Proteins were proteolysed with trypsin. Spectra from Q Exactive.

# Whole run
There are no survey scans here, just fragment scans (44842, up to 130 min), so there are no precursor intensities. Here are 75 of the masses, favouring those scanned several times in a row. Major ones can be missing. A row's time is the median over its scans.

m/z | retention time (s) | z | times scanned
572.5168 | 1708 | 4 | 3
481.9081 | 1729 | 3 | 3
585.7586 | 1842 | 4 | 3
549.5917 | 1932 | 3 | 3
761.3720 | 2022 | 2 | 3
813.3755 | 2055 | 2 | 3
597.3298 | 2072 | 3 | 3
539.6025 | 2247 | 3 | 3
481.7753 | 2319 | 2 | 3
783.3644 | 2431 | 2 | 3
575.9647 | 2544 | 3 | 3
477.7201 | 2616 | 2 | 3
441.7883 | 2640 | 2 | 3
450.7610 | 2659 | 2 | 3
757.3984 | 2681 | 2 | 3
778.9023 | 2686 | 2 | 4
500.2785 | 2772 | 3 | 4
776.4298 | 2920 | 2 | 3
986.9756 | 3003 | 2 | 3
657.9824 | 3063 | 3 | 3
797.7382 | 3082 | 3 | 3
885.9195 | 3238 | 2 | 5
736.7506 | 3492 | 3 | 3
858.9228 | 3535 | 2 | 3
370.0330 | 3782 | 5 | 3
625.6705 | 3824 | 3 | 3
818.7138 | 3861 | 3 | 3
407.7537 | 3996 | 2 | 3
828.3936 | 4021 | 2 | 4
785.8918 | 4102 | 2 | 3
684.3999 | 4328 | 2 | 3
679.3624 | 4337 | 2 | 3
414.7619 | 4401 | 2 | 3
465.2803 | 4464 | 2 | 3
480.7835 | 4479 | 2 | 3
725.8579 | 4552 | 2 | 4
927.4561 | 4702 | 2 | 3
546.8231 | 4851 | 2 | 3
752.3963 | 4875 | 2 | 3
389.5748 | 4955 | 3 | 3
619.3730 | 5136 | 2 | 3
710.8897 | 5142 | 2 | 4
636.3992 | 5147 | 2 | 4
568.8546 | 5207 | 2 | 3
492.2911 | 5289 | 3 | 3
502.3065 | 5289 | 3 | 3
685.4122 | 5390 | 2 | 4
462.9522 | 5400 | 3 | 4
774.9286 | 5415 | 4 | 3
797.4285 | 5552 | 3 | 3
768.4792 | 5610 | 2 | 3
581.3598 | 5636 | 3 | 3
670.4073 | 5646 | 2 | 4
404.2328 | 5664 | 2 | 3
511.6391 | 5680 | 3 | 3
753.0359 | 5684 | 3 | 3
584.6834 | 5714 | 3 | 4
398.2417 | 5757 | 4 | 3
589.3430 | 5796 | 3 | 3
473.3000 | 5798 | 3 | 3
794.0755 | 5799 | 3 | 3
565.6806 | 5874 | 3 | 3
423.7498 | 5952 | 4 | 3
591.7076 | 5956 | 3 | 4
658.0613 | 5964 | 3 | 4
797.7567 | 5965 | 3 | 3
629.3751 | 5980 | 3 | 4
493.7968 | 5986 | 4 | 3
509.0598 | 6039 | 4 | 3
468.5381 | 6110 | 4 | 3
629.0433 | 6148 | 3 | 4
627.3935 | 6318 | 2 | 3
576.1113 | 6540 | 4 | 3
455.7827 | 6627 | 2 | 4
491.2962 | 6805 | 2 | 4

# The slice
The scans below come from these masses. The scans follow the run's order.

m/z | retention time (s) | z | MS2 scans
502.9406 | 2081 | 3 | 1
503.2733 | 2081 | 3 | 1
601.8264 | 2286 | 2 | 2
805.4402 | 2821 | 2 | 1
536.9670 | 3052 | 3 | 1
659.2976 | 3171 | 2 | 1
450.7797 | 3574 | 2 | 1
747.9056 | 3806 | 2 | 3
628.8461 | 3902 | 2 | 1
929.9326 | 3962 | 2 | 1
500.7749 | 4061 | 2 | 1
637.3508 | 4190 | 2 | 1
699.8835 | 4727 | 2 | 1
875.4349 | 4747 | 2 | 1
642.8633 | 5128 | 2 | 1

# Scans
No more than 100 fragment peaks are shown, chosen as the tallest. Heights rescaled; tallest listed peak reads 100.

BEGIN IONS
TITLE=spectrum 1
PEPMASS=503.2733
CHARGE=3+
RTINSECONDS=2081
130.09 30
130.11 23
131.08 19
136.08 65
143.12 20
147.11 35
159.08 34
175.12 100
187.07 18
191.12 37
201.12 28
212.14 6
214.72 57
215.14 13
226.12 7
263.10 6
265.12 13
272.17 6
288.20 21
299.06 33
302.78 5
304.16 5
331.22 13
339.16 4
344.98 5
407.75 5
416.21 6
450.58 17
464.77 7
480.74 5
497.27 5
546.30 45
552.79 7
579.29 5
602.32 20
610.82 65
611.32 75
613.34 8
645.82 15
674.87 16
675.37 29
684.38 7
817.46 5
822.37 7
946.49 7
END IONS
Call: GTKEYNLALGERR selected as M+1
How sure: 99%
Matched peaks:
- 175.12: y1
- 611.32: y10++ M+1
- 136.08: immonium Y
- 610.82: y10++
- 546.30: y9++
- 159.08: b2
- 675.37: y11++ M+1
- 602.32: y10-NH3++
- 131.08: a2
- 187.07: internal-GE
- 674.87: y11++
- 331.22: y2
- 613.34: y5-NH3
- 464.77: y8++
- 684.38: y6-NH3
- 416.21: b4
- 407.75: y7++
- 497.27: parent-NH3+++

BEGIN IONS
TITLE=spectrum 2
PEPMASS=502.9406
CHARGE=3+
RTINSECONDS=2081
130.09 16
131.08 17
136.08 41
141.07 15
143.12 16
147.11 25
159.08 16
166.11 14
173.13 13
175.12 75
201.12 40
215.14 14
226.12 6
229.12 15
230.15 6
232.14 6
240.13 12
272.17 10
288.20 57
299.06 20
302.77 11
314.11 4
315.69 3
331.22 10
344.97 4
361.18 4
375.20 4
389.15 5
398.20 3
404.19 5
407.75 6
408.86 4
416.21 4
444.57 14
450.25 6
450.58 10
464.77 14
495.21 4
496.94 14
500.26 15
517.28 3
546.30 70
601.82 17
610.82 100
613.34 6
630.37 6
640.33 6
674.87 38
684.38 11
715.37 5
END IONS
Call: GTKEYNLALGERR
How sure: 99%
Matched peaks:
- 610.82: y10++
- 175.12: y1
- 546.30: y9++
- 136.08: immonium Y
- 674.87: y11++
- 601.82: y10-H2O++
- 131.08: a2
- 159.08: b2
- 500.26: y4-NH3
- 141.07: b2-H2O
- 166.11: y2++
- 464.77: y8++
- 496.94: parent-H2O+++
- 684.38: y6-NH3
- 331.22: y2
- 450.25: y11+++
- 630.37: y5
- 613.34: y5-NH3
- 230.15: internal-TK
- 407.75: y7++
- 416.21: b4
- 398.20: b4-H2O
- 517.28: y4
- 315.69: y5++

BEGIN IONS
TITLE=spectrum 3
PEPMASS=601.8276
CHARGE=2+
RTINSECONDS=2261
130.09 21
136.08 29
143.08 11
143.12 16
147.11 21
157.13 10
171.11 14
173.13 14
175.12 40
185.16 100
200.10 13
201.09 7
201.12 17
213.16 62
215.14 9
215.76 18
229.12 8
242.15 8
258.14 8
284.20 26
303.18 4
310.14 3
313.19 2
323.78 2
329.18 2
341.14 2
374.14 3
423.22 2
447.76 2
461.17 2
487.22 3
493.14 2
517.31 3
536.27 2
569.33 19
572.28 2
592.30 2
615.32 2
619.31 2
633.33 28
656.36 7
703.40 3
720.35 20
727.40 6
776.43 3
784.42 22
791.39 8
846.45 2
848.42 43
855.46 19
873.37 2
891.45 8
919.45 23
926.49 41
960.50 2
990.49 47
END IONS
Call: LVAAGASPM[Oxidation]EIK
How sure: 99%
Matched peaks:
- 185.16: a2
- 213.16: b2
- 990.49: y10
- 848.42: y8
- 926.49: y10-CH4SO
- 633.33: y5
- 284.20: b3
- 919.45: y9
- 784.42: y8-CH4SO
- 147.11: y1
- 130.09: y1-NH3
- 720.35: y6
- 855.46: y9-CH4SO
- 569.33: y5-CH4SO
- 143.12: internal-VA-CO
- 171.11: internal-VA
- 200.10: internal-AAG
- 143.08: internal-AA
- 242.15: internal-VAA
- 791.39: y7
- 656.36: y6-CH4SO
- 727.40: y7-CH4SO
- 374.14: internal-PM[Oxidation]E
- 487.22: internal-PM[Oxidation]EI
- 461.17: internal-SPM[Oxidation]E
- 536.27: y4
- 615.32: y5-H2O

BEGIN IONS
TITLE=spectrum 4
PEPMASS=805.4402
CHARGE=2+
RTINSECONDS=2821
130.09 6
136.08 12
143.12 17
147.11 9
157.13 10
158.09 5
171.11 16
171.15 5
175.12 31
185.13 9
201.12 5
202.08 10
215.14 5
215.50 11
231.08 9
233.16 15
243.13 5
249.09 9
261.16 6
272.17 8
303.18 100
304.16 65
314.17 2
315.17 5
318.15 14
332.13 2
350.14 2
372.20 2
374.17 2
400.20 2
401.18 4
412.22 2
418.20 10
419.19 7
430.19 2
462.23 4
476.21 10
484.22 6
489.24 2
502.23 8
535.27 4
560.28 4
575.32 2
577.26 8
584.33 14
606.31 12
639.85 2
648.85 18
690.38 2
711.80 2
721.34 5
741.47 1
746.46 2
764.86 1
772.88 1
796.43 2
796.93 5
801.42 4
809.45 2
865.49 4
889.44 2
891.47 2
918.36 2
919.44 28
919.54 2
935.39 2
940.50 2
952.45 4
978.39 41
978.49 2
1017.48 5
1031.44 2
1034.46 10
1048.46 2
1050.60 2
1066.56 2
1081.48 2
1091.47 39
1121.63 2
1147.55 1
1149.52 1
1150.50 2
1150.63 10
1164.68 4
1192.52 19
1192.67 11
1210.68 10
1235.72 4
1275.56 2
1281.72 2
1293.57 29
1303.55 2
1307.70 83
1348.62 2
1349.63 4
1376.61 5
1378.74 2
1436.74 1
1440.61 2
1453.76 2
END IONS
Call: ALEEPIRQIAAN[Deamidated]AGR
How sure: 99%
Matched peaks:
- 303.18: y3
- 1307.70: b12
- 175.12: y1
- 648.85: y12++
- 584.33: y11++
- 1192.67: b11
- 418.20: y4
- 157.13: a2
- 1150.63: y11-NH3
- 185.13: b2
- 796.93: parent-NH3++
- 158.09: y1-NH3
- 401.18: y4-NH3
- 801.42: y8
- 1164.68: a11
- 560.28: y6
- 809.45: b7
- 940.50: y9-NH3
- 796.43: parent-H2O++
- 314.17: b3
- 489.24: y5
- 1121.63: b10
- 400.20: y4-H2O
- 639.85: y12-H2O++
- 1378.74: b13
- 1050.60: b9

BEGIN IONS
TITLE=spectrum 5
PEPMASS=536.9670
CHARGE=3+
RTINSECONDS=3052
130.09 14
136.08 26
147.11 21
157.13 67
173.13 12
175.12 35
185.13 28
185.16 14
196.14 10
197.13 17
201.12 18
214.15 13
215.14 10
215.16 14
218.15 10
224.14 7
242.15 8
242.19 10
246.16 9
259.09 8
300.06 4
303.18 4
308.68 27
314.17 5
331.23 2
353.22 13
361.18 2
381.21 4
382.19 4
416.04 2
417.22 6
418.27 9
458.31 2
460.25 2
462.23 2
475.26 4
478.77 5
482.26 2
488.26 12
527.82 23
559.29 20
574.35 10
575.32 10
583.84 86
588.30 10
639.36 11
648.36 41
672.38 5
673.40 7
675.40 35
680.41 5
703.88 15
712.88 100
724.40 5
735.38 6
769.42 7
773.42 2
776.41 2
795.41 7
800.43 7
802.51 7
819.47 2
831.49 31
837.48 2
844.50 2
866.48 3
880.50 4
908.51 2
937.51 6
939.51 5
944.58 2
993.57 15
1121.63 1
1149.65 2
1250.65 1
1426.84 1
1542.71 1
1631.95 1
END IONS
Against scan 4, this peptide measures about 0.99 Da lighter. The peaks in common include scan 4's b2, b3, b10, y1 and y3. Moved by the same mass, divided by the ion's charge: that scan's y4 to 417.22, y5 to 488.26, y6 to 559.29, y8 to 800.43, y11++ to 583.84.
Call: ALEEPIRQIAANAGR
How sure: 99%
Matched peaks:
- 712.88: y13++
- 583.84: y11++
- 157.13: a2
- 648.36: y12++
- 175.12: y1
- 185.13: b2
- 559.29: y6
- 703.88: y13-H2O++
- 214.15: internal-QI-CO
- 488.26: y5
- 639.36: y12-H2O++
- 575.32: y11-NH3++
- 259.09: internal-EE
- 242.15: internal-QI
- 800.43: y8
- 769.42: y14++
- 937.51: b8
- 417.22: y4
- 672.38: y7
- 314.17: b3
- 939.51: y9-NH3
- 478.77: y9++
- 303.18: y3
- 1149.65: y11-NH3
- 460.25: b8-H2O++
- 1121.63: b10

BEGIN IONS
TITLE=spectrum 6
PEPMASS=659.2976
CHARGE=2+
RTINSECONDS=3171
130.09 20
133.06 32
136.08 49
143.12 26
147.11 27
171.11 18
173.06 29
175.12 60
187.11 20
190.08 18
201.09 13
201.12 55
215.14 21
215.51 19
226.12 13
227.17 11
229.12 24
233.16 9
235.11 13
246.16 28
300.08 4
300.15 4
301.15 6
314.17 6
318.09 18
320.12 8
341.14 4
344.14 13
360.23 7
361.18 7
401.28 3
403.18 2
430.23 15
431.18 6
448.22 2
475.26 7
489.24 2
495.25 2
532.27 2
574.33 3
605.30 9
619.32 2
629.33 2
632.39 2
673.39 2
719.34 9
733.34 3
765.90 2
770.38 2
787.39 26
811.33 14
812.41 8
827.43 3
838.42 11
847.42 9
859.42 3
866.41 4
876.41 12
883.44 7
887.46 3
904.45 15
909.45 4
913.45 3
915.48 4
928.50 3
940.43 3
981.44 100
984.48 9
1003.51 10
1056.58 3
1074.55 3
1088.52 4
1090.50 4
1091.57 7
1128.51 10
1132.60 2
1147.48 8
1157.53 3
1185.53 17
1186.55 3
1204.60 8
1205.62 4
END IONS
Call: AVYRDNFDFGN
How sure: 99%
Matched peaks:
- 981.44: b8
- 136.08: immonium Y
- 133.06: y1
- 173.06: y2-NH3
- 143.12: a2
- 190.08: y2
- 171.11: b2
- 1185.53: b10
- 838.42: a7
- 1128.51: b9
- 719.34: b6
- 605.30: b5
- 1147.48: y9
- 320.12: y3-NH3
- 866.41: b7
- 1157.53: a10

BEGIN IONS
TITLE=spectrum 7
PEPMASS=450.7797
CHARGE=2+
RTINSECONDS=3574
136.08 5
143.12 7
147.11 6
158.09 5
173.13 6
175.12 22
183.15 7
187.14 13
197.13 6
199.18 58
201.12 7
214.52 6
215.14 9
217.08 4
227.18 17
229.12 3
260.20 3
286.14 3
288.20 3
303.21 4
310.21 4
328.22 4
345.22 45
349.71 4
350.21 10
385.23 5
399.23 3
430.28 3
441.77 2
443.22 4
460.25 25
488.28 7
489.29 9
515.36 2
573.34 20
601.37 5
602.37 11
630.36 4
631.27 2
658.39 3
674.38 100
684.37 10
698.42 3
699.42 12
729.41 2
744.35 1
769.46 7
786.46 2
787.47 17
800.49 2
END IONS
Call: LLTIN[Deamidated]GIR
How sure: 99%
Matched peaks:
- 674.38: y6
- 199.18: a2
- 345.22: y3
- 460.25: y4
- 175.12: y1
- 573.34: y5
- 227.18: b2
- 787.47: y7
- 187.14: internal-LT-CO
- 215.14: internal-LT
- 201.12: internal-IN[Deamidated]-CO
- 769.46: y7-H2O
- 197.13: internal-LT-H2O
- 158.09: y1-NH3
- 385.23: y7-H2O++
- 443.22: y4-NH3
- 328.22: b3
- 310.21: b3-H2O
- 229.12: internal-IN[Deamidated]
- 286.14: internal-IN[Deamidated]G
- 288.20: y2
- 441.77: parent-H2O++

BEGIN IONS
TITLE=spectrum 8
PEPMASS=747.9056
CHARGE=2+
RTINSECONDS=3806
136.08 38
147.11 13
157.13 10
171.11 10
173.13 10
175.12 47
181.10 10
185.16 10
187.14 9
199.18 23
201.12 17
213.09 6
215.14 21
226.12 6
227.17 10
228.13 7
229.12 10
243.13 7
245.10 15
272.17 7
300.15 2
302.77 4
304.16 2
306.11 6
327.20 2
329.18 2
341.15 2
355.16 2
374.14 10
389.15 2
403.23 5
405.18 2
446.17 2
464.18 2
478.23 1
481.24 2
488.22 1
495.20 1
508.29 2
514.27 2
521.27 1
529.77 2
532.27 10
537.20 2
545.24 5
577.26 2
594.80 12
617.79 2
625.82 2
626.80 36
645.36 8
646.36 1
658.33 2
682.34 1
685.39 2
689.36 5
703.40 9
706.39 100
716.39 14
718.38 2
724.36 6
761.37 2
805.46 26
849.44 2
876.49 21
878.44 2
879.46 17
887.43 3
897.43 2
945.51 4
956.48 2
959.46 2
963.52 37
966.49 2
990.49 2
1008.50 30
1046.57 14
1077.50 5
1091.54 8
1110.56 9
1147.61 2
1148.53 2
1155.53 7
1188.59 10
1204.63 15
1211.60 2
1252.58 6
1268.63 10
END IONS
Call: LLGTM[Oxidation]SAVPTSFVR
How sure: 99%
Matched peaks:
- 706.39: y6
- 175.12: y1
- 963.52: y9
- 805.46: y7
- 199.18: a2
- 876.49: y8
- 1204.63: y12-CH4SO
- 1046.57: y10-CH4SO
- 1268.63: y12
- 227.17: b2
- 532.27: b5
- 1110.56: y10
- 306.11: internal-GTM[Oxidation]
- 403.23: y7++
- 689.36: y6-NH3
- 945.51: y9-H2O
- 514.27: b5-H2O
- 625.82: y12-H2O++
- 1211.60: y11
- 508.29: y4
- 405.18: internal-M[Oxidation]SAV
- 1147.61: y11-CH4SO

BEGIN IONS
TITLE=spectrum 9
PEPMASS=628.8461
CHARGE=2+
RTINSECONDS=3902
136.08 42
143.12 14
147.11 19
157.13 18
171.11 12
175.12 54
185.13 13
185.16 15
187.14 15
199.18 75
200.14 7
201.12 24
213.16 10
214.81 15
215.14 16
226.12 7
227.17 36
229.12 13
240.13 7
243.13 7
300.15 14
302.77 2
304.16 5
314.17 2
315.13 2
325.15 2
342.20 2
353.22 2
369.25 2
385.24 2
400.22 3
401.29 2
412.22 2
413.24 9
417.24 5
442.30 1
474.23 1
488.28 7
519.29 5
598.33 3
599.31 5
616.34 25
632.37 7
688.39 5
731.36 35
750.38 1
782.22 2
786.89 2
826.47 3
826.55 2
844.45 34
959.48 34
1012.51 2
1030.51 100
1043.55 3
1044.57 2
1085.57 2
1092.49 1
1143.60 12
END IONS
Call: LLADIDQALER
How sure: 99%
Matched peaks:
- 1030.51: y9
- 199.18: a2
- 175.12: y1
- 227.17: b2
- 731.36: y6
- 844.45: y7
- 959.48: y8
- 616.34: y5
- 201.12: internal-DI-CO
- 157.13: internal-LA-CO
- 215.14: internal-LE-CO
- 300.15: internal-LAD
- 185.13: internal-LA
- 229.12: internal-DI
- 1143.60: y10
- 413.24: b4
- 243.13: internal-LE
- 488.28: y4
- 304.16: y2
- 599.31: y5-NH3
- 417.24: y3
- 400.22: y3-NH3
- 598.33: y5-H2O
- 1012.51: y9-H2O
- 314.17: internal-ALE
- 315.13: internal-DQA
- 385.24: a4

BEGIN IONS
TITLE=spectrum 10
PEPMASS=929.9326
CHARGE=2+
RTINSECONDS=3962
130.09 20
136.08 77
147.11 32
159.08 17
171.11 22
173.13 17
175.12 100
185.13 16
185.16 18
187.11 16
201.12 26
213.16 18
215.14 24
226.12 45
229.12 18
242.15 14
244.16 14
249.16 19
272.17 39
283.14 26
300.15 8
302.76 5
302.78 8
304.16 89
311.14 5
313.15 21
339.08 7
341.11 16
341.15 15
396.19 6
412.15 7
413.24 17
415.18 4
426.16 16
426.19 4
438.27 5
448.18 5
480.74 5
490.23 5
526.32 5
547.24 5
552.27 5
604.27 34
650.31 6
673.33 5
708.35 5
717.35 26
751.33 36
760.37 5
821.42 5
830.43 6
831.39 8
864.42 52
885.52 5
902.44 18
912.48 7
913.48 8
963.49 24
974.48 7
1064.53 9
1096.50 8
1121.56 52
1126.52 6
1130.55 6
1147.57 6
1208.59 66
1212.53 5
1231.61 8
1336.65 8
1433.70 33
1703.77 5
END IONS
Call: FYDPQSGTVLFGGADER
How sure: 99%
Matched peaks:
- 175.12: y1
- 304.16: y2
- 136.08: immonium Y
- 1208.59: y12
- 864.42: y8
- 1121.56: y11
- 226.12: internal-PQ
- 751.33: y7
- 604.27: y6
- 1433.70: y14
- 201.12: internal-TV
- 717.35: y14++
- 283.14: a2
- 963.49: y9
- 313.15: internal-PQS
- 185.16: internal-VL-CO
- 213.16: internal-VL
- 159.08: internal-GT
- 173.13: internal-TV-CO
- 426.16: b3
- 341.15: internal-DPQ
- 1064.53: y10
- 1336.65: y13
- 708.35: y14-H2O++
- 490.23: y4
- 311.14: b2
- 552.27: y11-H2O++
- 547.24: y5

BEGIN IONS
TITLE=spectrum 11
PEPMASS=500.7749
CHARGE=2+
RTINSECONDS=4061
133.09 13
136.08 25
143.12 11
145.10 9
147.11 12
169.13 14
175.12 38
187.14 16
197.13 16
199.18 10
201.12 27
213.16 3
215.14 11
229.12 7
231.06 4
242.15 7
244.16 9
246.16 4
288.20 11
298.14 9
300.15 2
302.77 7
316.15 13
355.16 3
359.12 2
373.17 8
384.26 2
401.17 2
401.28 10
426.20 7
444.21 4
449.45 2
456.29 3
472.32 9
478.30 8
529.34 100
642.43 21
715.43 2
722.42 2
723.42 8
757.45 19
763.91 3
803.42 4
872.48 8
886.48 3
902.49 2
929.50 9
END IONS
Call: AGDN[Deamidated]IGALLR
How sure: 99%
Matched peaks:
- 529.34: y5
- 175.12: y1
- 201.12: internal-N[Deamidated]I-CO
- 642.43: y6
- 757.45: y7
- 288.20: y2
- 401.28: y3
- 929.50: y9
- 472.32: y4
- 872.48: y8
- 229.12: internal-N[Deamidated]I
- 242.15: internal-IGA
- 231.06: internal-DN[Deamidated]
- 359.12: b4
- 401.17: internal-GDN[Deamidated]I
- 384.26: y3-NH3

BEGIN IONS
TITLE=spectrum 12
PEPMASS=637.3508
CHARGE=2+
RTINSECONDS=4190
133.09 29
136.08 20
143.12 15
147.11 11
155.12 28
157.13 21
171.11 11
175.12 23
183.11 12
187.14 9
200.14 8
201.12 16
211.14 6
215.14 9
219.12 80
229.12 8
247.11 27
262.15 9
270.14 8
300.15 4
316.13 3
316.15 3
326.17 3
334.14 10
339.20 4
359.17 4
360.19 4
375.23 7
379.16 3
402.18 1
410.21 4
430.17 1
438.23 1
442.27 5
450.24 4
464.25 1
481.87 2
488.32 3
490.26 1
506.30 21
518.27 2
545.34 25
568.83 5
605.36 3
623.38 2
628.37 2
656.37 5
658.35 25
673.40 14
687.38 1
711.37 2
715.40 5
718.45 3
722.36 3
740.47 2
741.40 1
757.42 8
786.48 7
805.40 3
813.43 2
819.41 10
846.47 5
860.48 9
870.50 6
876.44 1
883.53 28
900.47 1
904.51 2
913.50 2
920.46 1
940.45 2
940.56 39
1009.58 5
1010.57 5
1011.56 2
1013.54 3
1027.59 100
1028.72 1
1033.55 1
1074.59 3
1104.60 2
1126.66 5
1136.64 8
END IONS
Call: M[Oxidation]VSGPLQGLLSR
How sure: 99%
Matched peaks:
- 1027.59: y10
- 219.12: a2
- 940.56: y9
- 883.53: y8
- 247.11: b2
- 545.34: y5
- 175.12: y1
- 201.12: internal-LS
- 143.12: internal-GL-CO
- 673.40: y6
- 183.11: b2-CH4SO
- 171.11: internal-GL
- 334.14: b3
- 262.15: y2
- 270.14: b3-CH4SO
- 375.23: y3
- 786.48: y7
- 211.14: internal-PL
- 442.27: y8++
- 1126.66: y11
- 1009.58: y10-H2O
- 656.37: y6-NH3
- 339.20: internal-PLQ
- 488.32: y4
- 316.13: b3-H2O

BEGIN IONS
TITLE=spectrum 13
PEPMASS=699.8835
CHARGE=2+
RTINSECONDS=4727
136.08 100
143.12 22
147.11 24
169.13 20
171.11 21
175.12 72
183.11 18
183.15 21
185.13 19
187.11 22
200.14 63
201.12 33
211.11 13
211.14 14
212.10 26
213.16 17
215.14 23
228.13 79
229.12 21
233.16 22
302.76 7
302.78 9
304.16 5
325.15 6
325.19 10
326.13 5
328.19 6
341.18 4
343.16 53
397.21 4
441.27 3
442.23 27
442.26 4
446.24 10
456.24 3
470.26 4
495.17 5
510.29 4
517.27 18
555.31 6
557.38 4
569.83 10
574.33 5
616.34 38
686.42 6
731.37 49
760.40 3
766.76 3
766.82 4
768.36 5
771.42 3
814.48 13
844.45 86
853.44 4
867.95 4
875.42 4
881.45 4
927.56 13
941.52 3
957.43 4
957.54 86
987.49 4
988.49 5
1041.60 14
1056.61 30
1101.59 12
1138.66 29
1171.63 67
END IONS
Call: NLDVILN[Deamidated]VAAAER
How sure: 99%
Matched peaks:
- 844.45: y8
- 957.54: y9
- 228.13: b2
- 175.12: y1
- 1171.63: y11
- 200.14: a2
- 343.16: b3
- 731.37: y7
- 616.34: y6
- 201.12: internal-LD-CO
- 1056.61: y10
- 442.23: b4
- 143.12: internal-VA-CO
- 171.11: internal-VA
- 229.12: internal-LD
- 517.27: y5
- 213.16: internal-VI
- 211.11: b2-NH3
- 446.24: y4
- 328.19: internal-LDV
- 555.31: b5
- 325.15: b3-H2O
- 304.16: y2
- 326.13: b3-NH3
- 441.27: internal-LDVI

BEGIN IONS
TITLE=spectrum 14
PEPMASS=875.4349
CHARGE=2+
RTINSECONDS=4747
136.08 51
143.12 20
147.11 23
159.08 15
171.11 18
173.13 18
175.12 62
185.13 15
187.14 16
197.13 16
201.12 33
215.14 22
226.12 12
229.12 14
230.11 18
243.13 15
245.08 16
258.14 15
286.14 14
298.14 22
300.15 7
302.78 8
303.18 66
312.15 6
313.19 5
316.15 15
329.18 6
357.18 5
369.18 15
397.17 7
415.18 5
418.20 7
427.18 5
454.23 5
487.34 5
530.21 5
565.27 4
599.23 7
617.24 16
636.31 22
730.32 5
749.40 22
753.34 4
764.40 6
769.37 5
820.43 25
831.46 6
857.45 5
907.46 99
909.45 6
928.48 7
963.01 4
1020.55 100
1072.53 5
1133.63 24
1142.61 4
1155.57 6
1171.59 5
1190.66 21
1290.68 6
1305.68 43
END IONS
Call: LSDEN[Deamidated]GIISALAFDQR
How sure: 99%
Matched peaks:
- 1020.55: y9
- 907.46: y8
- 303.18: y2
- 175.12: y1
- 1305.68: y12
- 201.12: b2
- 820.43: y7
- 1133.63: y10
- 298.14: b3-H2O
- 636.31: y5
- 749.40: y6
- 1190.66: y11
- 143.12: internal-GI-CO
- 171.11: internal-GI
- 173.13: a2
- 245.08: internal-DE
- 617.24: b6
- 185.13: internal-AL
- 316.15: b3
- 159.08: internal-SA
- 286.14: internal-N[Deamidated]GI
- 418.20: y3
- 599.23: b6-H2O
- 454.23: y8++
- 730.32: b7
- 415.18: internal-EN[Deamidated]GI
- 427.18: b4-H2O
- 565.27: y4

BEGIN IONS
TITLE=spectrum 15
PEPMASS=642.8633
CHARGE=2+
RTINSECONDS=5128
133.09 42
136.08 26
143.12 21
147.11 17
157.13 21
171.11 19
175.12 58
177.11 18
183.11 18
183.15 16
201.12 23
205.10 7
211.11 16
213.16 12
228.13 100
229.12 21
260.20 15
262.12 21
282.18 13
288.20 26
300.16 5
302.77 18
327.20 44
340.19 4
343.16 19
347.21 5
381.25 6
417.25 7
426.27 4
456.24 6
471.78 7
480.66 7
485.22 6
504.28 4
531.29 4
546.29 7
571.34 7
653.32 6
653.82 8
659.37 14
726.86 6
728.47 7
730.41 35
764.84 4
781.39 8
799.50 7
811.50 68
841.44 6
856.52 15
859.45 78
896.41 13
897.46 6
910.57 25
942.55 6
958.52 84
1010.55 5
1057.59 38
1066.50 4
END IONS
Call: LNVVEAIEEIR
How sure: 99%
Matched peaks:
- 228.13: b2
- 958.52: y8
- 859.45: y7
- 175.12: y1
- 327.20: b3
- 1057.59: y9
- 730.41: y6
- 288.20: y2
- 201.12: internal-VE-CO
- 229.12: internal-VE
- 211.11: b2-NH3
- 659.37: y5
- 546.29: y4
- 417.25: y3
- 841.44: y7-H2O
- 300.16: internal-VEA
- 426.27: b4

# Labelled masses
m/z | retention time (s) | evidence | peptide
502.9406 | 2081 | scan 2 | GTKEYNLALGERR
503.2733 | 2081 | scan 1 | GTKEYNLALGERR selected as M+1
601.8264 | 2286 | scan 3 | LVAAGASPM[Oxidation]EIK
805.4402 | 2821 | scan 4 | ALEEPIRQIAAN[Deamidated]AGR
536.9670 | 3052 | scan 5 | ALEEPIRQIAANAGR
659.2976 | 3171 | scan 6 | AVYRDNFDFGN
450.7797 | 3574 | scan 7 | LLTIN[Deamidated]GIR
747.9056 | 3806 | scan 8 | LLGTM[Oxidation]SAVPTSFVR
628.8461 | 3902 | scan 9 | LLADIDQALER
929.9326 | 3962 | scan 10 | FYDPQSGTVLFGGADER
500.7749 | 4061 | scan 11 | AGDN[Deamidated]IGALLR
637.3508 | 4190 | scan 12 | M[Oxidation]VSGPLQGLLSR
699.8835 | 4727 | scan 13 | NLDVILN[Deamidated]VAAAER
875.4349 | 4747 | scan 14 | LSDEN[Deamidated]GIISALAFDQR
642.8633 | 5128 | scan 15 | LNVVEAIEEIR